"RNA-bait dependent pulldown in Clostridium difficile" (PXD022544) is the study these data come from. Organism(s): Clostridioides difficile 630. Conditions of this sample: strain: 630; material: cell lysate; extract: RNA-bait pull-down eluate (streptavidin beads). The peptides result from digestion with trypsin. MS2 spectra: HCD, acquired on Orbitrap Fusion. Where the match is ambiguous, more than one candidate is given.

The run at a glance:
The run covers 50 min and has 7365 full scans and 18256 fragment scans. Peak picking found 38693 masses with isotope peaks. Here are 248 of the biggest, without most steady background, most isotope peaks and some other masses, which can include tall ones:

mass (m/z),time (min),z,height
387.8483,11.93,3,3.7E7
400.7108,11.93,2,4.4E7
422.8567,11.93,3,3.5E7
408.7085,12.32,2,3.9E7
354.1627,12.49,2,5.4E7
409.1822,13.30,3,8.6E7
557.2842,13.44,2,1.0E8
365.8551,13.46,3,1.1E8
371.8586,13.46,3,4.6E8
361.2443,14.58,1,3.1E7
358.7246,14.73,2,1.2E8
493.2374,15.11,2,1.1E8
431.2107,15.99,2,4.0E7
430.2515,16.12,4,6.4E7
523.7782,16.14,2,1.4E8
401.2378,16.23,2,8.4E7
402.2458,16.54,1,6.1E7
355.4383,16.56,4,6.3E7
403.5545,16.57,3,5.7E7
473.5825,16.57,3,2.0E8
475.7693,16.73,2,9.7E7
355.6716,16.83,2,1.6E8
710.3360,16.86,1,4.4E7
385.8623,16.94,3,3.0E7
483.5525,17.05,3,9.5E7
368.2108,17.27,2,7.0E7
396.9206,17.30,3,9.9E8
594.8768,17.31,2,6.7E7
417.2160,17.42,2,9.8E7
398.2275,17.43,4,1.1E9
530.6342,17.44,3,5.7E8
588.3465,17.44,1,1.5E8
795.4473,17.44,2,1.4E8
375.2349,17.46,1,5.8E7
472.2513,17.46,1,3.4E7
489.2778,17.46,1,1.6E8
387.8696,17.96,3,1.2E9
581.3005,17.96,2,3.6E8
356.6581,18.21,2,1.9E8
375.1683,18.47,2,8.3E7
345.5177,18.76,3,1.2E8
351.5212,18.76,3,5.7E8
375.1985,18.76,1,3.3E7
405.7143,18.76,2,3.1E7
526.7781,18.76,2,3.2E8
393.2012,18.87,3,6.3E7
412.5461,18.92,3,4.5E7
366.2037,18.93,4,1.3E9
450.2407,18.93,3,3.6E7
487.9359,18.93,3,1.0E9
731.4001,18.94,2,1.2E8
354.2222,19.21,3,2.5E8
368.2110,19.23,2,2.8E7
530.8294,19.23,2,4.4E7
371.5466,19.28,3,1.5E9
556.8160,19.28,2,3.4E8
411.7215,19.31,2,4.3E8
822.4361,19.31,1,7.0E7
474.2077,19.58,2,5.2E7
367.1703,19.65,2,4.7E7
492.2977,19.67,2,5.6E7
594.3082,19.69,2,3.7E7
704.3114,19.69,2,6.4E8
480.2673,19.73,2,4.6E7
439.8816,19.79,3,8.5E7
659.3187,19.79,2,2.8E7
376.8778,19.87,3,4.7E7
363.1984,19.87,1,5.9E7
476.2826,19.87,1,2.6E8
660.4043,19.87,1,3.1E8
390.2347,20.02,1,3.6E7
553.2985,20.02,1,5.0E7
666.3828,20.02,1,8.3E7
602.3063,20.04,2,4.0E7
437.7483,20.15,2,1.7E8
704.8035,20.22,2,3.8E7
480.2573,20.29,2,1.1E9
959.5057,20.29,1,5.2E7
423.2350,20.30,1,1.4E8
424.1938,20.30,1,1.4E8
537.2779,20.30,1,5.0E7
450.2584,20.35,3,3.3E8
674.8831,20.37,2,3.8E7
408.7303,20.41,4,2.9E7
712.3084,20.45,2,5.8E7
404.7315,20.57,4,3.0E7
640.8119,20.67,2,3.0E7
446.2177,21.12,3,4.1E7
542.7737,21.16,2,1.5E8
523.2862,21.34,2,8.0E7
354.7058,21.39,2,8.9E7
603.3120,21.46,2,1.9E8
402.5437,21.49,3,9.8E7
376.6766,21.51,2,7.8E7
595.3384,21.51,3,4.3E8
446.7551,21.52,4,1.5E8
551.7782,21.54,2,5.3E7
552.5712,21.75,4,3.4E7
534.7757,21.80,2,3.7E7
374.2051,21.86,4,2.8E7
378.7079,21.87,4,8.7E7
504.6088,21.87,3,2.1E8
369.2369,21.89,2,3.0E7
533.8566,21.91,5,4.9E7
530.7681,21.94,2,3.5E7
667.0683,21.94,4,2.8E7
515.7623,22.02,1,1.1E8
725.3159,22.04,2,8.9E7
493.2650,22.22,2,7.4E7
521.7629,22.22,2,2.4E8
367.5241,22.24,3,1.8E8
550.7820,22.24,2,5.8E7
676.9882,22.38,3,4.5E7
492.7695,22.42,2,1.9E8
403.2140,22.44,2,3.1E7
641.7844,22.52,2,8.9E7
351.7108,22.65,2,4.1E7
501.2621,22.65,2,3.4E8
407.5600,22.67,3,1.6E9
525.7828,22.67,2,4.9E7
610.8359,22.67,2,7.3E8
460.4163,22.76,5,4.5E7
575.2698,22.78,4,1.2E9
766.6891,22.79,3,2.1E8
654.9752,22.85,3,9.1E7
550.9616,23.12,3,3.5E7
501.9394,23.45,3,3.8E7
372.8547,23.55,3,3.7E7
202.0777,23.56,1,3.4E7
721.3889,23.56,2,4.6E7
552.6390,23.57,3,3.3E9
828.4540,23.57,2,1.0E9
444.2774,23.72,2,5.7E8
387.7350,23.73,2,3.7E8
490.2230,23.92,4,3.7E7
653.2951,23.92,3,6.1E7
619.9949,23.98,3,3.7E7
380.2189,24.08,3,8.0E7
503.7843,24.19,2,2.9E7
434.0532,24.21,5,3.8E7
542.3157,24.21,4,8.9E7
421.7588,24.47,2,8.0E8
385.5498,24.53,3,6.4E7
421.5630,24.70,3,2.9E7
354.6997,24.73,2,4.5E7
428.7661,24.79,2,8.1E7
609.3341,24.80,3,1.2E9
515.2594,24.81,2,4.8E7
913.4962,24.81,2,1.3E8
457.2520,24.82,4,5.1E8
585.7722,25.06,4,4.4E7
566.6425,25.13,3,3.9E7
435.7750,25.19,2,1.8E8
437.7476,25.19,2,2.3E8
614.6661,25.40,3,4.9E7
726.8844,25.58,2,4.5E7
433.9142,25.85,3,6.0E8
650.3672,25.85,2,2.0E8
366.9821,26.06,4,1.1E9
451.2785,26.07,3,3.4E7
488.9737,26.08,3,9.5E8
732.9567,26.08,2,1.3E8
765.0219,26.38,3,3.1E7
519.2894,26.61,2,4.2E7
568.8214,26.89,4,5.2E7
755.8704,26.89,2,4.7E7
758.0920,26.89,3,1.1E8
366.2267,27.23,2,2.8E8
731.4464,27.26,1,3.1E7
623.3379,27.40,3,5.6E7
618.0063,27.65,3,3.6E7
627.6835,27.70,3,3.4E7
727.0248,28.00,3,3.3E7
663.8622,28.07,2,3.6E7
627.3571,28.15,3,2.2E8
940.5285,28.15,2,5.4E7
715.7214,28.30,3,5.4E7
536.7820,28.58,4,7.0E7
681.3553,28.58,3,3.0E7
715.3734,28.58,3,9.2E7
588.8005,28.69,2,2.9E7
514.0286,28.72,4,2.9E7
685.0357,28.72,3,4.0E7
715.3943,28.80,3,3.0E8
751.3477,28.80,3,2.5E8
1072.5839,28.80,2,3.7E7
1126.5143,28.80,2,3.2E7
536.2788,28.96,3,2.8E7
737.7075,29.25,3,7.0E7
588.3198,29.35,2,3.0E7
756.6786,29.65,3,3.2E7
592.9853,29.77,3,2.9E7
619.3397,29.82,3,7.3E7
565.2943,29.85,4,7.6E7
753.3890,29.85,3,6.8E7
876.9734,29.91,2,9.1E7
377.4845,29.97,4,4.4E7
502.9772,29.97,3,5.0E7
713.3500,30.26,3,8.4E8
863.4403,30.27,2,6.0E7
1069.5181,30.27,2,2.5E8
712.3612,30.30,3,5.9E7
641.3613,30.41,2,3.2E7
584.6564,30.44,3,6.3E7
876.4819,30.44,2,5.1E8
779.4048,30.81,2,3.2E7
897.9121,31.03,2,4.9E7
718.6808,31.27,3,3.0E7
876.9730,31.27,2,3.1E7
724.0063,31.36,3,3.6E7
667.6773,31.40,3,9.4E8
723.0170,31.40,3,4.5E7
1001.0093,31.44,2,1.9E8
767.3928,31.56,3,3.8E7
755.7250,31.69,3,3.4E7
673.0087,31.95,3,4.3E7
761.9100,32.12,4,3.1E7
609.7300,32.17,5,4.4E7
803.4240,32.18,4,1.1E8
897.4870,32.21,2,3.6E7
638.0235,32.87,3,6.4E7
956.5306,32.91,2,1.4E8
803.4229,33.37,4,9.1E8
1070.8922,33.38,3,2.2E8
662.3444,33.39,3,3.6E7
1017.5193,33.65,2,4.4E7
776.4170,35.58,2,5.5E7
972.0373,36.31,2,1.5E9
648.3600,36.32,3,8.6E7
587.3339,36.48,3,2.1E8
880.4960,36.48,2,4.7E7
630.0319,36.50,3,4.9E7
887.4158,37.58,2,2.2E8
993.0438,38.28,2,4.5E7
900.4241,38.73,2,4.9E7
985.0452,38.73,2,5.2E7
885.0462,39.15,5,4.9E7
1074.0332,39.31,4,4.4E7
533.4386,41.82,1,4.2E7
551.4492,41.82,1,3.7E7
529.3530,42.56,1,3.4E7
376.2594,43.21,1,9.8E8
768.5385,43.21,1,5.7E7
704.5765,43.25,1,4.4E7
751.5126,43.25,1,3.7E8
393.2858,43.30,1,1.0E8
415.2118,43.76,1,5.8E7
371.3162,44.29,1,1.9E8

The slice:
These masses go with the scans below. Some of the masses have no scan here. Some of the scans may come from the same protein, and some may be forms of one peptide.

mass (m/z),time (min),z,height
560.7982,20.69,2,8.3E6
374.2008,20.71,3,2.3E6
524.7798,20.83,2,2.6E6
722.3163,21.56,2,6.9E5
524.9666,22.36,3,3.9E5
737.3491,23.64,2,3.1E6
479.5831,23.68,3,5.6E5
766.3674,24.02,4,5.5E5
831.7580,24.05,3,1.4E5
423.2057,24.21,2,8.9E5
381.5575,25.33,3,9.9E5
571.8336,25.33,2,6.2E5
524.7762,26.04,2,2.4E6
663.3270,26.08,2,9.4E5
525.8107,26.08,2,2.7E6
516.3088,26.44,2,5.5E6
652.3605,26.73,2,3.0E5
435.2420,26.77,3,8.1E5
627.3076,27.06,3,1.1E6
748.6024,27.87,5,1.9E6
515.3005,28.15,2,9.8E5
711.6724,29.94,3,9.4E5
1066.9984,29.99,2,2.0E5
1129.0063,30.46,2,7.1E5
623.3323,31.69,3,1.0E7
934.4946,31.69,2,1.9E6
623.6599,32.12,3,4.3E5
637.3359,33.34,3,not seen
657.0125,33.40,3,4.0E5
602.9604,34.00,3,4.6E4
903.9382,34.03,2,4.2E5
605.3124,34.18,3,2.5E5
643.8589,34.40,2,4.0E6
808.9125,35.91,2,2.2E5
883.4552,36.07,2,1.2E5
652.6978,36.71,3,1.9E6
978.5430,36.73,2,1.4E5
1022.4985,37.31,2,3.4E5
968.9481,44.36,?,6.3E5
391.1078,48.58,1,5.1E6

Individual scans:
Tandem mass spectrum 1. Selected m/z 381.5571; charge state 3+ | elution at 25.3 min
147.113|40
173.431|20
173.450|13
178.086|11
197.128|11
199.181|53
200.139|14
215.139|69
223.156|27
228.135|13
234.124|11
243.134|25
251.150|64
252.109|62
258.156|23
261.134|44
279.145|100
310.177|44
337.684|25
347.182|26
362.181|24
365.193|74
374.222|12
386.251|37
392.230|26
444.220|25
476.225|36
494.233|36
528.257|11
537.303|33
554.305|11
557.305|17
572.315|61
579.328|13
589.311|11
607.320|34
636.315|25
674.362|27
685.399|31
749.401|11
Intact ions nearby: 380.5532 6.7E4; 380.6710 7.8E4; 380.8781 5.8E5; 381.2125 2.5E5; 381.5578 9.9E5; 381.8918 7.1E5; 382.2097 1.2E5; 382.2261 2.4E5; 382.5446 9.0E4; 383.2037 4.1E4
Interpretation: IIEIHNIYK [98%]
Fragment ions:
147.113	y1
310.177	y2
537.303	y4
674.362	y5
337.684	y5²⁺
199.181	a2

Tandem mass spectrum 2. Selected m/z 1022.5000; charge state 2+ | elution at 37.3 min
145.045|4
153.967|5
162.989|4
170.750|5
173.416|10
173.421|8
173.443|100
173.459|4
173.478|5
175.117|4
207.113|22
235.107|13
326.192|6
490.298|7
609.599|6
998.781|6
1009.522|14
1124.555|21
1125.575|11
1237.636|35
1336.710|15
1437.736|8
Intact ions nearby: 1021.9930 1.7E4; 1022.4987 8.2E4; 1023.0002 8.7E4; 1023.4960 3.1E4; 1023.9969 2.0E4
Interpretation: SFEENTVIDNLEYTLTR [99%]
Fragment ions:
175.117	y1
490.298	y4
1009.522	y8
1124.555	y9
1237.636	y10
1336.710	y11
1437.736	y12
235.107	b2
207.113	a2

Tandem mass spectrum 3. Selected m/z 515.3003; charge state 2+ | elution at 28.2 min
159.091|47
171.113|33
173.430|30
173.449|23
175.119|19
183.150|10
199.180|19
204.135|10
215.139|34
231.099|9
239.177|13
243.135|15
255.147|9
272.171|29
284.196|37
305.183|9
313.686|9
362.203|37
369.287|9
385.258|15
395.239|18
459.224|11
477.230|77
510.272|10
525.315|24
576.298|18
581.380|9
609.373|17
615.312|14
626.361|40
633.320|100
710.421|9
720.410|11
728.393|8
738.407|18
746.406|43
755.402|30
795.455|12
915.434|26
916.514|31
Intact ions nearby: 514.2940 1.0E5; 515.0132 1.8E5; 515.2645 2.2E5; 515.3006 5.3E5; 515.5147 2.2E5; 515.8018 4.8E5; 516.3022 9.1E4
Interpretation: IGIIGVN(deam)GTGK [98%]
Fragment ions:
204.135	y2
305.183	y3
362.203	y4
477.230	y5
576.298	y6
633.320	y7
746.406	y8
916.514	y10
171.113	b2
284.196	b3
459.224	y5-H2O
615.312	y7-H2O
728.393	y8-H2O

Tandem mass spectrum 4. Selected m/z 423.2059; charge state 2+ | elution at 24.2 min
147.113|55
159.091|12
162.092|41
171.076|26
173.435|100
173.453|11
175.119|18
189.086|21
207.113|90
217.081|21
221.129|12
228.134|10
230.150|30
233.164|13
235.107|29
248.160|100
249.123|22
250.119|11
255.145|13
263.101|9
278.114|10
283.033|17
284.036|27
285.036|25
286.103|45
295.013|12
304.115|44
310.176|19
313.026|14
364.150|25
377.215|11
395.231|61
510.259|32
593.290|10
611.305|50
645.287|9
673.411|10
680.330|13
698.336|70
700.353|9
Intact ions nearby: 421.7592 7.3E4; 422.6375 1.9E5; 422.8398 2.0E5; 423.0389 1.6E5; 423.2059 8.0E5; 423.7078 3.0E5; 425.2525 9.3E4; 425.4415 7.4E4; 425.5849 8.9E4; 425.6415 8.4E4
Interpretation: FSTDFTK [99%]
Fragment ions:
147.113	y1
248.160	y2
395.231	y3
510.259	y4
611.305	y5
698.336	y6
235.107	b2
230.150	y2-H2O
377.215	y3-H2O
593.290	y5-H2O
680.330	y6-H2O
207.113	a2
171.076	int ST-H2O
189.086	int ST
217.081	int TD
221.129	int FT-CO
249.123	int FT
263.101	int DF
286.103	int STD-H2O
304.115	int STD
364.150	int TDF

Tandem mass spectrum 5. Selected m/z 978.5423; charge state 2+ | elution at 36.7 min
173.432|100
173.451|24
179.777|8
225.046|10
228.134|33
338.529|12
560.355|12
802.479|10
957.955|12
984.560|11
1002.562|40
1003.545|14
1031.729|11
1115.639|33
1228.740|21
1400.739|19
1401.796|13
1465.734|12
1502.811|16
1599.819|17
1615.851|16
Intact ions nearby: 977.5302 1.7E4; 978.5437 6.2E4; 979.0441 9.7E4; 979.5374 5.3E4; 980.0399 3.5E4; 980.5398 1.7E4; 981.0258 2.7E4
Interpretation: GGLINTGDLIEALESGKIR [90%]
Fragment ions:
560.355	y5
802.479	y7
1002.562	y9
1115.639	y10
1228.740	y11
1615.851	y15
228.134	b3
984.560	y9-H2O
1465.734	b15-H2O

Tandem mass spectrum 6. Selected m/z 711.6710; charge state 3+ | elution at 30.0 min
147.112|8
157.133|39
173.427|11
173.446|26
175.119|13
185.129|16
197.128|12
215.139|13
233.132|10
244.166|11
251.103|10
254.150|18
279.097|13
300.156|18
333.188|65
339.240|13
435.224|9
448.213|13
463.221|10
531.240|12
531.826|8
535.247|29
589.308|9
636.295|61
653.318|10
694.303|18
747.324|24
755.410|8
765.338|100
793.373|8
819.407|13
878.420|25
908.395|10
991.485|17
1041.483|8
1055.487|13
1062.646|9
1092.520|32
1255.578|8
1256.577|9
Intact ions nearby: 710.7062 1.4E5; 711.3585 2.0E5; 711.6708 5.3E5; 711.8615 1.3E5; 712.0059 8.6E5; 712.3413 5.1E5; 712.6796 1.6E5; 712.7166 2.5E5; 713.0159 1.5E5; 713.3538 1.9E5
Interpretation: AIDYVKEASDYIETSDGTR [99%]
Fragment ions:
175.119	y1
333.188	y3
448.213	y4
535.247	y5
636.295	y6
765.338	y7
878.420	y8
1041.483	y9
185.129	b2
300.156	b3
463.221	b4
1092.520	b10
1255.578	b11
747.324	y7-H2O
157.133	a2
435.224	a4
251.103	int DY-CO
279.097	int DY
1256.577	b11 iso1

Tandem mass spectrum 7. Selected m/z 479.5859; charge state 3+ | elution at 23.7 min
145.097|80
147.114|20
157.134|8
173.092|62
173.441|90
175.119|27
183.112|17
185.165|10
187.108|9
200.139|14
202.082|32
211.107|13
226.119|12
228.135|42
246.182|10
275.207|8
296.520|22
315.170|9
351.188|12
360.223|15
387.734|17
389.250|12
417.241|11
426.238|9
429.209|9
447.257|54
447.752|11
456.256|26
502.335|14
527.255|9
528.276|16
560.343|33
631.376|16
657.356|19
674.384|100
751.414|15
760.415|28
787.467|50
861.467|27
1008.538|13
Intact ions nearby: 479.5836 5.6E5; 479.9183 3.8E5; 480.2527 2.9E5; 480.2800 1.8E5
Interpretation: LNSNFTEELNKK [99%]
Fragment ions:
147.114	y1
275.207	y2
389.250	y3
502.335	y4
631.376	y5
760.415	y6
861.467	y7
1008.538	y8
228.135	b2
315.170	b3
429.209	b4
211.107	b2-NH3
200.139	a2
Probably co-isolated: TAINISNVK (2+, m/z 480.28): b2 173.092, y2 246.182, y3 360.223, y4 447.257, y5 560.343, y6 674.384, y7 787.467

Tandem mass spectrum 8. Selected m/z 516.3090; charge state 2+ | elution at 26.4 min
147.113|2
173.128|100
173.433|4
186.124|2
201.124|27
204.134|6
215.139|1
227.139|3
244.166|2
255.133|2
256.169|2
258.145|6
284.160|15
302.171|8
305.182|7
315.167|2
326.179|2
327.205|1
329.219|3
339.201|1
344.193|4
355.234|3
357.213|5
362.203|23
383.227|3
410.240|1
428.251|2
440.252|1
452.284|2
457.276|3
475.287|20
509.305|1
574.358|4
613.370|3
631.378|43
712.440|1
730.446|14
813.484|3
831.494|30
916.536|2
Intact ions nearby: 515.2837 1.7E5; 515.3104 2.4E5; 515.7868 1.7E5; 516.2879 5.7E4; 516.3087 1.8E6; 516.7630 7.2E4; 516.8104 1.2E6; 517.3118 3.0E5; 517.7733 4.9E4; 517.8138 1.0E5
Interpretation: SITVGVIGTGK [99%]
Fragment ions:
147.113	y1
204.134	y2
305.182	y3
362.203	y4
475.287	y5
574.358	y6
631.378	y7
730.446	y8
831.494	y9
201.124	b2
302.171	b3
186.124	y2-H2O
344.193	y4-H2O
457.276	y5-H2O
613.370	y7-H2O
712.440	y8-H2O
357.213	y8-NH3²⁺
813.484	y9-H2O
284.160	b3-H2O
383.227	b4-H2O
440.252	b5-H2O
173.128	a2
215.139	int IT
258.145	int TVG
327.205	int GVIG

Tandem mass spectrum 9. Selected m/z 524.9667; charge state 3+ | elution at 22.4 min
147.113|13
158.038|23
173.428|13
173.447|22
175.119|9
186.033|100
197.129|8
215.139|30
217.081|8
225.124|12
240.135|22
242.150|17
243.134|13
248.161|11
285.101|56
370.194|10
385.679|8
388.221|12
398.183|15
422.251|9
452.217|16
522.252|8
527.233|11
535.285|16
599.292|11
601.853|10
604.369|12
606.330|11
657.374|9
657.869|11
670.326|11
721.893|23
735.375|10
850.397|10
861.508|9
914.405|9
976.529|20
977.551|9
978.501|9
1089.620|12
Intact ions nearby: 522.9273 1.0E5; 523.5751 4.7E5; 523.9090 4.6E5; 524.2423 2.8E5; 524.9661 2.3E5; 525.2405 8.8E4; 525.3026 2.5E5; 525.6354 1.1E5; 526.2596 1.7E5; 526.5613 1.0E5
Interpretation: LQEILDEKSKLEK [99%]
Fragment ions:
147.113	y1
604.369	y5
861.508	y7
976.529	y8
1089.620	y9
601.853	y10²⁺
242.150	b2
422.251	y7-H2O²⁺
657.374	y11-H2O²⁺
721.893	y12-NH3²⁺
225.124	b2-NH3

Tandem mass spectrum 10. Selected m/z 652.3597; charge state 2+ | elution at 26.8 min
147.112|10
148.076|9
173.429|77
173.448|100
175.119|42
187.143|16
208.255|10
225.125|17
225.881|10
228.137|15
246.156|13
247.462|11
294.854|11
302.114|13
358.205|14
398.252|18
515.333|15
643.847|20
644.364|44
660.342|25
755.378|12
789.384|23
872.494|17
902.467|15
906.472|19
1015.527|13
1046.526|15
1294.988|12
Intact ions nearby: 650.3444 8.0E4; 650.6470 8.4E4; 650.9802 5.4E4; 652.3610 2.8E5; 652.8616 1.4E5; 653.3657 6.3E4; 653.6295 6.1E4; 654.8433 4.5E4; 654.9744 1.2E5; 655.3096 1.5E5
Interpretation: LQRFDELINR [99%]
Fragment ions:
175.119	y1
515.333	y4
644.364	y5
906.472	y7
398.252	b3
660.342	b5
789.384	b6
902.467	b7
225.125	b2-NH3
643.847	p-NH3²⁺

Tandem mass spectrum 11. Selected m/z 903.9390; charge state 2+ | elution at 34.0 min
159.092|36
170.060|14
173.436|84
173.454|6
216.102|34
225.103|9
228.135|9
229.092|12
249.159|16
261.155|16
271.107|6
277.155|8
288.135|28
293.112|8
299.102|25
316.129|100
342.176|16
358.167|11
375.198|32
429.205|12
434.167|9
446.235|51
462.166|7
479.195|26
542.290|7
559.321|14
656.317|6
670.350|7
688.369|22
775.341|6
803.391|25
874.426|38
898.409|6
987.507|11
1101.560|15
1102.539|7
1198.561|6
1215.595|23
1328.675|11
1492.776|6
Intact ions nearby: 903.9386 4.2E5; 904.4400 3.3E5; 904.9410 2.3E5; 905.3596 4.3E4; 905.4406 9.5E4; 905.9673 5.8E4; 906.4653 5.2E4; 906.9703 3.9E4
Interpretation: WEYLNNLADEIANNK [99%]
Fragment ions:
261.155	y2
375.198	y3
446.235	y4
559.321	y5
688.369	y6
803.391	y7
874.426	y8
987.507	y9
1101.560	y10
1215.595	y11
1328.675	y12
316.129	b2
479.195	b3
358.167	y3-NH3
429.205	y4-NH3
542.290	y5-NH3
670.350	y6-H2O
1198.561	y11-NH3
288.135	a2
228.135	int LN
229.092	int NN
249.159	int YL-CO
277.155	int YL
293.112	int EY
342.176	int LNN
159.092	Imm-W

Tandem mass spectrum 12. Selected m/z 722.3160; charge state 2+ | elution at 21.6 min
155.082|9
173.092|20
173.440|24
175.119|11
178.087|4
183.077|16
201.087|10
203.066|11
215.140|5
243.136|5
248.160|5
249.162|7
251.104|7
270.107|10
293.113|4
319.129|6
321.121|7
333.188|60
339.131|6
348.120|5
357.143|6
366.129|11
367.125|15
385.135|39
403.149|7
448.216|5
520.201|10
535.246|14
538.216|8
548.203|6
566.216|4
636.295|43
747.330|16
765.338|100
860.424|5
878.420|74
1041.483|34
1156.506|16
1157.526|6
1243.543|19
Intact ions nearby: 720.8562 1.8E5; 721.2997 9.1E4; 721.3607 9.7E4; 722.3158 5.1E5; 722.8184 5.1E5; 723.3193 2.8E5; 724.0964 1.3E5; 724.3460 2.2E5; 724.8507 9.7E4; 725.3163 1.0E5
Compared with scan 6, this peptide measures about 689.37 Da lighter. The peaks in common include scan 6's y1, y3, y4, y5, y6, y7, y8 and y9. Moved by the same mass: scan 6's b10 to 403.149 (b4 here).
Interpretation: EASDYIETSDGTR [99%]
Fragment ions:
175.119	y1
333.188	y3
448.216	y4
535.246	y5
636.295	y6
765.338	y7
878.420	y8
1041.483	y9
1156.506	y10
1243.543	y11
201.087	b2
403.149	b4
747.330	y7-H2O
183.077	b2-H2O
270.107	b3-H2O
385.135	b4-H2O
548.203	b5-H2O
173.092	a2
203.066	int SD
215.140	int IE-CO
243.136	int IE
348.120	int SDY-H2O
366.129	int SDY

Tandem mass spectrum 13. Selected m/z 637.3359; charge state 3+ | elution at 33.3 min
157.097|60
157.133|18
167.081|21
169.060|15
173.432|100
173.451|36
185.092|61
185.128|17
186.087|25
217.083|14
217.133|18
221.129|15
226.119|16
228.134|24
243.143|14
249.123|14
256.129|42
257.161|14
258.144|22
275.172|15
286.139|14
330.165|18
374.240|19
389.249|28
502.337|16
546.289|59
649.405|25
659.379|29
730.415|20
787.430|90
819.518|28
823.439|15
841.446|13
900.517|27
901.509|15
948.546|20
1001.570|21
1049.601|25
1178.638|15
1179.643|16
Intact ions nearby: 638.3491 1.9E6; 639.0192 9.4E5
Interpretation: (ac)-AAALDTFETEGLFLNKK [85%]
Fragment ions:
389.249	y3
502.337	y4
649.405	y5
819.518	y7
948.546	y8
1049.601	y9
1178.638	y10
185.092	b2
256.129	b3
167.081	b2-H2O
157.097	a2
228.134	a3
330.165	int LDT
1179.643	y10 iso1

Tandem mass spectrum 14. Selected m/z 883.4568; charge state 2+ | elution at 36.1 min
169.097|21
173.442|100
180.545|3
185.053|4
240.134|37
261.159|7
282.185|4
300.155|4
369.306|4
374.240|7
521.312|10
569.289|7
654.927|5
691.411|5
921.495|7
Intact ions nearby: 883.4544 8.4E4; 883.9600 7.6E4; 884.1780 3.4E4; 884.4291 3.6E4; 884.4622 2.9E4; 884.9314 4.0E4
Interpretation: (+26)-AAALDTFETEGLFLNK [90%]
Fragment ions:
261.159	y2
374.240	y3
521.312	y4
691.411	y6
921.495	y8
169.097	b2
240.134	b3
569.289	b6
300.155	int ALD

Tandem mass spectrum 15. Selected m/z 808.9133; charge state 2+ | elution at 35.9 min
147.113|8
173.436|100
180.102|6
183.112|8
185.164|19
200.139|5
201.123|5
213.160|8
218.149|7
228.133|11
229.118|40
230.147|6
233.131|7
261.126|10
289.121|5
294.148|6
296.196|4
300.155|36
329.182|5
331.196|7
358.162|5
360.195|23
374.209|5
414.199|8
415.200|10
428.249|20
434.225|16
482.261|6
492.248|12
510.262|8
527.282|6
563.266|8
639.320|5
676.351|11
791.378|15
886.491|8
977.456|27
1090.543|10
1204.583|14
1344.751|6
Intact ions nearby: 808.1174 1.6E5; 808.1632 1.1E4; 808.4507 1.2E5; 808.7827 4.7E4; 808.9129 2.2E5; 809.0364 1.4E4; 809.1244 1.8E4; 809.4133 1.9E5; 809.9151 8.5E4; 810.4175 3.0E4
Interpretation: IDALNLWDLESEAK [99%]
Fragment ions:
147.113	y1
218.149	y2
434.225	y4
563.266	y5
676.351	y6
791.378	y7
977.456	y8
1090.543	y9
1204.583	y10
229.118	b2
300.155	b3
527.282	b5
200.139	y2-H2O
329.182	y3-H2O
201.123	a2
228.133	int LN
358.162	int DLE
414.199	int DALN
415.200	int LWD

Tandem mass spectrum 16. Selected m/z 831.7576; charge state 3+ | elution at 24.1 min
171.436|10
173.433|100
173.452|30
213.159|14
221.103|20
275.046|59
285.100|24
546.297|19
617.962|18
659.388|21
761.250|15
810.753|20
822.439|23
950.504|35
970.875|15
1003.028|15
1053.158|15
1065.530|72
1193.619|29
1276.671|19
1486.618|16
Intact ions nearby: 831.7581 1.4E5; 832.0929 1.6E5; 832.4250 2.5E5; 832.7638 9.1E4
Interpretation: HM(ox)INKDTLAIM(ox)KDGAYIVNTGR [90%]
Fragment ions:
546.297	y5
659.388	y6
822.439	y7
950.504	y9
1065.530	y10
1193.619	y11
285.100	b2
221.103	b2-CH4SO

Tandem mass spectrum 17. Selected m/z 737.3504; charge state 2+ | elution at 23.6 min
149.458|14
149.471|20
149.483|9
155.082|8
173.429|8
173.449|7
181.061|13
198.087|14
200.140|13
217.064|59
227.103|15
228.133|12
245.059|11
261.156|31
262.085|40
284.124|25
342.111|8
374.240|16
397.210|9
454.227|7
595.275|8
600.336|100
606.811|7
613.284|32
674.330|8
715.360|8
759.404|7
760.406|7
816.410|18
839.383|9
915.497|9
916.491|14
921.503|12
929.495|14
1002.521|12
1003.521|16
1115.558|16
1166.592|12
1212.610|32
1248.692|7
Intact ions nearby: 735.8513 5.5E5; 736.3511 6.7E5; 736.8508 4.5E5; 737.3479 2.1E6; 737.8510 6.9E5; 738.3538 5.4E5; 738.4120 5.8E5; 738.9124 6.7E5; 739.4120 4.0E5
Interpretation: M(ox)NPGELTDPEINK [99%]
Fragment ions:
261.156	y2
374.240	y3
600.336	y5
715.360	y6
816.410	y7
929.495	y8
1115.558	y10
1212.610	y11
606.811	y11²⁺
262.085	b2
198.087	b2-CH4SO
245.059	b2-NH3
342.111	b3-NH3
155.082	int PG
200.140	int IN-CO
227.103	int PE
228.133	int IN
284.124	int PGE
397.210	int PGEL
454.227	int PEIN
613.284	int PGELTD

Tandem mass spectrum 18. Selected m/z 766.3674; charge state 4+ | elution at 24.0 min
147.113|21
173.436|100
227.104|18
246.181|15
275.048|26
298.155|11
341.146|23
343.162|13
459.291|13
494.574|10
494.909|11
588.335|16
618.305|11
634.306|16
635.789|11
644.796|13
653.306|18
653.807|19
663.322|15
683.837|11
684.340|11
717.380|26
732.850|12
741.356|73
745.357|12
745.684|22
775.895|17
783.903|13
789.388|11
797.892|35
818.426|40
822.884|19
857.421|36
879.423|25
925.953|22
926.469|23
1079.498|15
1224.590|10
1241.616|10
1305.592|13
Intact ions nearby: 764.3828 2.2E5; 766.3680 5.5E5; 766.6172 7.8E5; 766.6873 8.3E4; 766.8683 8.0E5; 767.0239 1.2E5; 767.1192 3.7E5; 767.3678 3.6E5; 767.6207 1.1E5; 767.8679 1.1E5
Interpretation: KWSEEHKDVQVDIYPENM(ox)TEENVVK [99%]
Fragment ions:
147.113	y1
246.181	y2
459.291	y4
588.335	y5
717.380	y6
818.426	y7
1079.498	y9
1305.592	y11
653.306	y11²⁺
634.306	b10²⁺
683.837	b11²⁺
741.356	b12²⁺
494.574	b12³⁺
797.892	b13²⁺
879.423	b14²⁺
644.796	y11-NH3²⁺
298.155	b2-NH3
732.850	b12-NH3²⁺
789.388	b13-NH3²⁺
227.104	int PE
341.146	int PEN
343.162	int DVQ
494.909	b12³⁺ iso1
653.807	y11²⁺ iso1
684.340	b11²⁺ iso1

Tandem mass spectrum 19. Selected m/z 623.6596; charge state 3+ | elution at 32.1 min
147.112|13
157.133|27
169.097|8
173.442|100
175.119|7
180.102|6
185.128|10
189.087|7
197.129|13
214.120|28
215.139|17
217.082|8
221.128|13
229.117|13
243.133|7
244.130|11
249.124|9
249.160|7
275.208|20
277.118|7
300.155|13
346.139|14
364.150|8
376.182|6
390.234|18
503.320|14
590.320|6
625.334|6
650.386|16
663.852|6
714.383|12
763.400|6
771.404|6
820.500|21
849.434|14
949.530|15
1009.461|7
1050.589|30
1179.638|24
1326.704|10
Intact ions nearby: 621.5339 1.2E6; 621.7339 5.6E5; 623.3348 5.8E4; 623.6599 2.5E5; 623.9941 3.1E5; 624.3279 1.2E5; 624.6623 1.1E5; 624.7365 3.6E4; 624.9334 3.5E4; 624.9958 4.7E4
Interpretation: AAALDTFETEGLFLN(deam)KK [99%]
Fragment ions:
147.112	y1
275.208	y2
390.234	y3
503.320	y4
650.386	y5
820.500	y7
949.530	y8
1050.589	y9
1179.638	y10
590.320	y10²⁺
1326.704	y11
663.852	y11²⁺
714.383	y12²⁺
214.120	b3
300.155	int ALD
346.139	int DTF-H2O
364.150	int DTF

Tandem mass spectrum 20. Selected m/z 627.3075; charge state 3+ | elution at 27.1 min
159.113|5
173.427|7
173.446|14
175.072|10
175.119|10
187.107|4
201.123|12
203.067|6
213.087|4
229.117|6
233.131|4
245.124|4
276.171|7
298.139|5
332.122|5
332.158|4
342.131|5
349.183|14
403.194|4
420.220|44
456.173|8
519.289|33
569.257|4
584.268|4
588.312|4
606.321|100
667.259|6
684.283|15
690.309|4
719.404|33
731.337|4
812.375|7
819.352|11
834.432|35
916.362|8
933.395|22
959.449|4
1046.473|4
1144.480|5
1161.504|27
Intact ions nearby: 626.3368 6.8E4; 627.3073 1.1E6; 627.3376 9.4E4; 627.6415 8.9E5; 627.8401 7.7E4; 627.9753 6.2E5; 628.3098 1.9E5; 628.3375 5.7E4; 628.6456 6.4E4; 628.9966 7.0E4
Interpretation: DSFKPDENLDISVASSR [99%]
Fragment ions:
175.119	y1
349.183	y3
420.220	y4
519.289	y5
606.321	y6
719.404	y7
834.432	y8
203.067	b2
690.309	b6
819.352	b7
933.395	b8
1046.473	b9
1161.504	b10
245.124	y2-NH3
332.158	y3-NH3
403.194	y4-NH3
588.312	y6-H2O
332.122	b3-H2O
916.362	b8-NH3
1144.480	b10-NH3
175.072	a2
159.113	int SV-CO
187.107	int SV
201.123	int IS
213.087	int PD
229.117	int LD
276.171	int FK
342.131	int PDE
456.173	int PDEN
569.257	int PDENL
684.283	int PDENLD

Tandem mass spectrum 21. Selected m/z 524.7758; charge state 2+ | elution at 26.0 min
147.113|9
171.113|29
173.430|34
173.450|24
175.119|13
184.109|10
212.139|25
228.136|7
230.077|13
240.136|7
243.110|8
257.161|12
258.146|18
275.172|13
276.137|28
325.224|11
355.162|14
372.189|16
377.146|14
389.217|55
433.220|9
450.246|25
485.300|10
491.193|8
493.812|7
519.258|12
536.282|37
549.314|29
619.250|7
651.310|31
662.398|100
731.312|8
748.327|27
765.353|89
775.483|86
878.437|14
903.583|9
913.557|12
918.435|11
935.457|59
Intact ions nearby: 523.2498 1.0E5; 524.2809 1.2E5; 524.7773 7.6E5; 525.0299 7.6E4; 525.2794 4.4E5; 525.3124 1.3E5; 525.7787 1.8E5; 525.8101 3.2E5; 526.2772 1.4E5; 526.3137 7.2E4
Interpretation: LGINDFNQK [99%]
Fragment ions:
147.113	y1
275.172	y2
389.217	y3
536.282	y4
651.310	y5
765.353	y6
878.437	y7
935.457	y8
171.113	b2
257.161	y2-H2O
258.146	y2-NH3
372.189	y3-NH3
519.258	y4-NH3
748.327	y6-NH3
918.435	y8-NH3
228.136	int IN
230.077	int ND
243.110	int NQ
377.146	int NDF

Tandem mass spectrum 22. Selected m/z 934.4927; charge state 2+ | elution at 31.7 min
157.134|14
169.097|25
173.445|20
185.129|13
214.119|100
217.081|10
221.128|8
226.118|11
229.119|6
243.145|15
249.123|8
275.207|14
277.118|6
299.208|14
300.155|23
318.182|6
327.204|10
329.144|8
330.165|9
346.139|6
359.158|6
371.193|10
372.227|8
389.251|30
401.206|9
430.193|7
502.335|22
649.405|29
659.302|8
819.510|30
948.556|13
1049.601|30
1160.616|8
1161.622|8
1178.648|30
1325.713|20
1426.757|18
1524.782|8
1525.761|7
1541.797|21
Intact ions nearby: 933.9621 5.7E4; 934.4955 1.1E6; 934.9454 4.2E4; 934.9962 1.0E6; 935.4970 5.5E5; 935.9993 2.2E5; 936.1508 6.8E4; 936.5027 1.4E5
Compared with scan 19, this peptide measures about 0.99 Da lighter. Recurring here: that scan's b3 and y2. Shifted by that mass: that scan's y3 to 389.251, y4 to 502.335, y5 to 649.405, y7 to 819.510, y8 to 948.556.
Interpretation: AAALDTFETEGLFLNKK [99%]
Fragment ions:
275.207	y2
389.251	y3
502.335	y4
649.405	y5
819.510	y7
948.556	y8
1049.601	y9
1178.648	y10
1325.713	y11
1426.757	y12
1541.797	y13
214.119	b3
327.204	b4
372.227	y3-NH3
1161.622	y10-NH3
299.208	a4
157.134	int AL-CO
185.129	int AL
217.081	int DT
221.128	int TF-CO
229.119	int LD
243.145	int NK
249.123	int TF
277.118	int FE
300.155	int ALD
318.182	int GLF
330.165	int LDT
371.193	int AALD
401.206	int ALDT

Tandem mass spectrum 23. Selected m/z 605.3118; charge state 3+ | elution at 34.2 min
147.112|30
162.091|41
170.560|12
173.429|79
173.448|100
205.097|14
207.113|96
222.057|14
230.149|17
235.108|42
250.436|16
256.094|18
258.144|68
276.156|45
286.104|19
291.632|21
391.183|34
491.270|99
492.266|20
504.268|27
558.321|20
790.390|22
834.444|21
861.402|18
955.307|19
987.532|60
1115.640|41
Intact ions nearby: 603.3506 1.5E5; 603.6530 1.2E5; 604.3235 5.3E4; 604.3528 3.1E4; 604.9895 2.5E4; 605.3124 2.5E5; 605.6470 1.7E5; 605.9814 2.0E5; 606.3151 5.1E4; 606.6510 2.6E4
Interpretation: FSTDFTKLQEILDEK [99%]
Fragment ions:
147.112	y1
276.156	y2
391.183	y3
504.268	y4
987.532	y8
1115.640	y9
558.321	y9²⁺
235.108	b2
258.144	y2-H2O
207.113	a2
230.149	int TK

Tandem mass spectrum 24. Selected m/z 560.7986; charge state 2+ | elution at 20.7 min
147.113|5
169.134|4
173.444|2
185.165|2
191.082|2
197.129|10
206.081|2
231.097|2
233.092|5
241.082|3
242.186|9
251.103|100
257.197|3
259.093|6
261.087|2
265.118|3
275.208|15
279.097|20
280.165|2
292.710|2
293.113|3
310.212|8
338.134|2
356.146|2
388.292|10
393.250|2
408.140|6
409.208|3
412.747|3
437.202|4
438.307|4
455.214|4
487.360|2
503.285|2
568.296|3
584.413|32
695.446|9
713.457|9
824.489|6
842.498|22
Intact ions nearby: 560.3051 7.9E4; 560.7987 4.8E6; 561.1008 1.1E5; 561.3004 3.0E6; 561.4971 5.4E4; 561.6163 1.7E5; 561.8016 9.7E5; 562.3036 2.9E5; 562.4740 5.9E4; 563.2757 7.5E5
Interpretation: DYEEPVIKK [99%]
Fragment ions:
147.113	y1
275.208	y2
388.292	y3
487.360	y4
584.413	y5
292.710	y5²⁺
713.457	y6
842.498	y7
503.285	y8²⁺
279.097	b2
408.140	b3
257.197	y2-H2O
695.446	y6-H2O
824.489	y7-H2O
412.747	y7-H2O²⁺
261.087	b2-H2O
251.103	a2
169.134	int PV-CO
197.129	int PV
231.097	int EE-CO
241.082	int EE-H2O
242.186	int IK
259.093	int EE
265.118	int YE-CO
293.113	int YE
310.212	int PVI
338.134	int EEP-H2O
356.146	int EEP
438.307	int PVIK
455.214	int EEPV

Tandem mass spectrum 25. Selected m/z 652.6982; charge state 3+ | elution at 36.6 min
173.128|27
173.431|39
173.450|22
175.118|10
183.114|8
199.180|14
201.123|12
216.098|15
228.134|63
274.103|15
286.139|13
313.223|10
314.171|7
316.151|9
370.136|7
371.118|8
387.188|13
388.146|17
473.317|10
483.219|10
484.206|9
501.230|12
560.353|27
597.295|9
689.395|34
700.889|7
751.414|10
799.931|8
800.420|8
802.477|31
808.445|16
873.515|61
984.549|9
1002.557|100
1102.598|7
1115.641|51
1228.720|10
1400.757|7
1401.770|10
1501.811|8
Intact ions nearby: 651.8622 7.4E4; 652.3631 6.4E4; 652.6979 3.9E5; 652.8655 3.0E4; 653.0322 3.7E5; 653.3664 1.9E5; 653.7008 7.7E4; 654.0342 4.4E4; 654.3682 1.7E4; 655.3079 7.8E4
Same neutral mass as scan 5, in a different charge state and at about the same time. Shared peaks include scan 5's b3, y5, y7, y9, y10 and y11.
Interpretation: GGLINTGDLIEALESGKIR [99%]
Fragment ions:
175.118	y1
473.317	y4
560.353	y5
689.395	y6
802.477	y7
873.515	y8
1002.557	y9
1115.641	y10
1228.720	y11
1400.757	y13
700.889	y13²⁺
1501.811	y14
751.414	y14²⁺
808.445	y15²⁺
228.134	b3
984.549	y9-H2O
799.931	y15-NH3²⁺
216.098	int NT
274.103	int TGD
286.139	int GDL
314.171	int IEA
387.188	int TGDL
388.146	int NTGD
1401.770	y13 iso1

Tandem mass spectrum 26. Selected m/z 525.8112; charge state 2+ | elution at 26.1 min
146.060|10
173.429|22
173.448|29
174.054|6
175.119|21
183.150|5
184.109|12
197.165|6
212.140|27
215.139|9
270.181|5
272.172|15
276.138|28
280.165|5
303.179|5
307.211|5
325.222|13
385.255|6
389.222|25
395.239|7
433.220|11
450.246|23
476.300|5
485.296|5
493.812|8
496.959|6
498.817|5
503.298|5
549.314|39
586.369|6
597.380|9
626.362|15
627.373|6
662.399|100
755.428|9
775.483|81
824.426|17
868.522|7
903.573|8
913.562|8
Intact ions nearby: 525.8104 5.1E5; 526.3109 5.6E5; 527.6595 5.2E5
Interpretation: M(ox)KILVFGAR [99%]
Fragment ions:
175.119	y1
303.179	y3
450.246	y4
549.314	y5
662.399	y6
775.483	y7
903.573	y8
276.138	b2
389.222	b3
433.220	y4-NH3
212.140	b2-CH4SO
325.222	b3-CH4SO
493.812	p-CH4SO²⁺

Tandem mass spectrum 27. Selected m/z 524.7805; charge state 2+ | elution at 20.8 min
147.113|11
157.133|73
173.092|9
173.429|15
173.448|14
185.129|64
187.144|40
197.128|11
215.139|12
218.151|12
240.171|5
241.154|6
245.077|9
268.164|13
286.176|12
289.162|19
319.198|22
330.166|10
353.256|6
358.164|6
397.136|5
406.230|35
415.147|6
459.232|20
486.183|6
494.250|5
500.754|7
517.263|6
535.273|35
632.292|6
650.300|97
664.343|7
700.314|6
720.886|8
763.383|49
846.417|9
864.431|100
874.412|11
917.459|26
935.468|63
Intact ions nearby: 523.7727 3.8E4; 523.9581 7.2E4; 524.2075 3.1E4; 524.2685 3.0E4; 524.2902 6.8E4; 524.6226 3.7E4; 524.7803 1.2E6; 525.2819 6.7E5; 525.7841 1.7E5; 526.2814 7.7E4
Interpretation: IATLDESTAK [99%]
Fragment ions:
147.113	y1
218.151	y2
319.198	y3
406.230	y4
535.273	y5
650.300	y6
763.383	y7
864.431	y8
935.468	y9
185.129	b2
286.176	b3
517.263	y5-H2O
632.292	y6-H2O
846.417	y8-H2O
917.459	y9-H2O
459.232	y9-H2O²⁺
268.164	b3-H2O
157.133	a2
173.092	int AT
187.144	int TL-CO
197.128	int TL-H2O
215.139	int TL
245.077	int DE
330.166	int TLD
358.164	int LDE

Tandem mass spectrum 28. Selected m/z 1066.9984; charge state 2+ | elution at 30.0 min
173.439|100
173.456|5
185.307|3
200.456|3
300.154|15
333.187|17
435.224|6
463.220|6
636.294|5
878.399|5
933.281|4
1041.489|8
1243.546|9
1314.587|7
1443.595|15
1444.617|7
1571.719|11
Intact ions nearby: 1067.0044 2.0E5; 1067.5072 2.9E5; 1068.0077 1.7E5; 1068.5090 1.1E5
The same neutral mass as scan 6, at another charge and at about the same time. Shared peaks include that scan's b3, b4, y3, y6 and y9.
Interpretation: AIDYVKEASDYIETSDGTR [99%]
Fragment ions:
333.187	y3
636.294	y6
1041.489	y9
1243.546	y11
1314.587	y12
1443.595	y13
1571.719	y14
300.154	b3
463.220	b4
435.224	a4

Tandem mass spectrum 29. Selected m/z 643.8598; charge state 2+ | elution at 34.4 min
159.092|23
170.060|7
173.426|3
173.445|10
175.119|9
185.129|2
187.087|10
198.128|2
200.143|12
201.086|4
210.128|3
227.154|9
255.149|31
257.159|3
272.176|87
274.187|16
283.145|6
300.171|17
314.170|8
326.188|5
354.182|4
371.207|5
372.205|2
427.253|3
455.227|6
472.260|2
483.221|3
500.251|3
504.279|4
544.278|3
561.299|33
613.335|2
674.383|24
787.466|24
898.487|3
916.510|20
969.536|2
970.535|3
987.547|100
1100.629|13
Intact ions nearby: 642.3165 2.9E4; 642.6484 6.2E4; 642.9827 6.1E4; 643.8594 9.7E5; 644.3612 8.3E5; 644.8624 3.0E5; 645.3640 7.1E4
Interpretation: WIAELLGTEVR [99%]
Fragment ions:
175.119	y1
274.187	y2
504.279	y4
561.299	y5
674.383	y6
787.466	y7
916.510	y8
987.547	y9
1100.629	y10
300.171	b2
371.207	b3
500.251	b4
613.335	b5
257.159	y2-NH3
544.278	y5-NH3
969.536	y9-H2O
272.176	a2
185.129	int IA
201.086	int AE
314.170	int IAE
427.253	int IAEL
159.092	Imm-W

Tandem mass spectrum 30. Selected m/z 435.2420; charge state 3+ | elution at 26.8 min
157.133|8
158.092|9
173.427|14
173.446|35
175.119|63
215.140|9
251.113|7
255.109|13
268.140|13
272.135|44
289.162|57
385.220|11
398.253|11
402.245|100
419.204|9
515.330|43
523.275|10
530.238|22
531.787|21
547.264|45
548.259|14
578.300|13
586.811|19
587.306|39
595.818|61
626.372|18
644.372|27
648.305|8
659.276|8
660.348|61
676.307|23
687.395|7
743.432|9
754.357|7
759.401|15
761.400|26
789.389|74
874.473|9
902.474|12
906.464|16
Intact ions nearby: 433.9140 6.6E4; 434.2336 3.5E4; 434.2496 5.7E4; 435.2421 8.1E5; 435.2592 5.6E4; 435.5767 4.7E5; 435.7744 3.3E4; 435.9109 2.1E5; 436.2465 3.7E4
Same neutral mass as scan 10, in a different charge state and at about the same time. Recurring here: that scan's b3, b5, b6, b7, y1, y4, y5 and y7.
Interpretation: LQRFDELINR [99%]
Fragment ions:
175.119	y1
289.162	y2
402.245	y3
515.330	y4
644.372	y5
759.401	y6
906.464	y7
531.787	y8²⁺
595.818	y9²⁺
398.253	b3
660.348	b5
789.389	b6
902.474	b7
158.092	y1-NH3
272.135	y2-NH3
385.220	y3-NH3
523.275	y8-NH3²⁺
586.811	y9-H2O²⁺
587.306	y9-NH3²⁺
874.473	a7
419.204	int RFD
547.264	int QRFD

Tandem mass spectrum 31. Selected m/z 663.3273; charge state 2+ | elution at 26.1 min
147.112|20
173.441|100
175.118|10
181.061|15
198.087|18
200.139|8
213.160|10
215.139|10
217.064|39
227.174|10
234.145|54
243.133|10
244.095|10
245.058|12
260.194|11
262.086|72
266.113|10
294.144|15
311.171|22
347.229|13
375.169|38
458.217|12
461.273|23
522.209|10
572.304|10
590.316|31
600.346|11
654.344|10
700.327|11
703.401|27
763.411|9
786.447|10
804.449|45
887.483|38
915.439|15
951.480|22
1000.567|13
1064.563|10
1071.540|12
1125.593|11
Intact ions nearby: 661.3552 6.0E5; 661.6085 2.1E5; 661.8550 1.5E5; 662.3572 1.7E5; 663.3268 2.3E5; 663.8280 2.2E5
Interpretation: M(ox)NLM(ox)TLENISK [99%]
Fragment ions:
147.112	y1
234.145	y2
347.229	y3
461.273	y4
590.316	y5
703.401	y6
804.449	y7
951.480	y8
1064.563	y9
262.086	b2
375.169	b3
522.209	b4
572.304	y5-H2O
786.447	y7-H2O
887.483	y8-CH4SO
1000.567	y9-CH4SO
198.087	b2-CH4SO
245.058	b2-NH3
311.171	b3-CH4SO
215.139	int TL
243.133	int LE
244.095	int EN

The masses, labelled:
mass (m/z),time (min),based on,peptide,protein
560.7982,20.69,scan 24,DYEEPVIKK,ldhA
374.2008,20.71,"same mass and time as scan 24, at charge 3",DYEEPVIKK,ldhA
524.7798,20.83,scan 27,IATLDESTAK,"ABC-type transport system, ATP-binding protein (Q18BS1)"
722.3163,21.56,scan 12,EASDYIETSDGTR,"ABC-type transport system, ATP-binding protein (Q18BS1)"
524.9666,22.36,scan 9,LQEILDEKSKLEK,"ABC-type transport system, ATP-binding protein (Q18BS1)"
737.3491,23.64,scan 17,M(ox)NPGELTDPEINK,ldhA
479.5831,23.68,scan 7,LNSNFTEELNKK,"ABC-type transport system, ATP-binding protein (Q18BS1)"
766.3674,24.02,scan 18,KWSEEHKDVQVDIYPENM(ox)TEENVVK,ldhA
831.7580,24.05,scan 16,HM(ox)INKDTLAIM(ox)KDGAYIVNTGR,ldhA
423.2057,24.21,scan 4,FSTDFTK,"ABC-type transport system, ATP-binding protein (Q18BS1)"
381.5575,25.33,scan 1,IIEIHNIYK,"ABC-type transport system, ATP-binding protein (Q18BS1)"
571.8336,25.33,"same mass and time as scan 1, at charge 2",IIEIHNIYK,"ABC-type transport system, ATP-binding protein (Q18BS1)"
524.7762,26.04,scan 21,LGINDFNQK,"ABC-type transport system, ATP-binding protein (Q18BS1)"
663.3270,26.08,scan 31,M(ox)NLM(ox)TLENISK,"ABC-type transport system, ATP-binding protein (Q18BS1)"
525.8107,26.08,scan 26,M(ox)KILVFGAR,ldhA
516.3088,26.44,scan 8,SITVGVIGTGK,ldhA
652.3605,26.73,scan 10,LQRFDELINR,"ABC-type transport system, ATP-binding protein (Q18BS1)"
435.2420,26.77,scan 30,LQRFDELINR,"ABC-type transport system, ATP-binding protein (Q18BS1)"
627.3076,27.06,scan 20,DSFKPDENLDISVASSR,"ABC-type transport system, ATP-binding protein (Q18BS1)"
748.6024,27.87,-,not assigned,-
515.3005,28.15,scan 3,IGIIGVN(deam)GTGK,"ABC-type transport system, ATP-binding protein (Q18BS1)"
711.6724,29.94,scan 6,AIDYVKEASDYIETSDGTR,"ABC-type transport system, ATP-binding protein (Q18BS1)"
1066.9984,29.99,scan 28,AIDYVKEASDYIETSDGTR,"ABC-type transport system, ATP-binding protein (Q18BS1)"
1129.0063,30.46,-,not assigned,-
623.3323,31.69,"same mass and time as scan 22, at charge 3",AAALDTFETEGLFLNKK,ldhA
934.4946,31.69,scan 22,AAALDTFETEGLFLNKK,ldhA
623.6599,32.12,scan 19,AAALDTFETEGLFLN(deam)KK,ldhA
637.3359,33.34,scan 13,(ac)-AAALDTFETEGLFLNKK,ldhA
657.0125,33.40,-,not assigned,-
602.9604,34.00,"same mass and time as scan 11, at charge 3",WEYLNNLADEIANNK,"ABC-type transport system, ATP-binding protein (Q18BS1)"
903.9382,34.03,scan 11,WEYLNNLADEIANNK,"ABC-type transport system, ATP-binding protein (Q18BS1)"
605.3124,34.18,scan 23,FSTDFTKLQEILDEK,"ABC-type transport system, ATP-binding protein (Q18BS1)"
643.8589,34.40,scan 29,WIAELLGTEVR,ldhA
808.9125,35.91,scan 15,IDALNLWDLESEAK,"ABC-type transport system, ATP-binding protein (Q18BS1)"
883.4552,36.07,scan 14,(+26)-AAALDTFETEGLFLNK,ldhA
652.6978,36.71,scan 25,GGLINTGDLIEALESGKIR,ldhA
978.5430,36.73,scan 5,GGLINTGDLIEALESGKIR,ldhA
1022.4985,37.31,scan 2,SFEENTVIDNLEYTLTR,"ABC-type transport system, ATP-binding protein (Q18BS1)"
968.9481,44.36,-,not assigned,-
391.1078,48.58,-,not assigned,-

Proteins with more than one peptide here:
- Scans 1, 2, 3, 4, 6, 7, 9, 10, 11, 12, 15, 20, 21, 23, 27, 28, 30 and 31: 16 peptides of ABC-type transport system, ATP-binding protein (CD630_14050, Q18BS1). These scans cover residues 1-11, 32-42, 108-119, 127-140, 146-154, 286-312, 317-342, 398-416, 587-616 and 625-639 of its 639 residues.
- Scans 5, 8, 13, 14, 16, 17, 18, 19, 22, 24, 25, 26 and 29: 10 peptides of D-2-hydroxyacid dehydrogenase (NAD(+)) (ldhA, Q5U922). These scans cover residues 1-42, 136-157 and 216-286 of its 332 residues.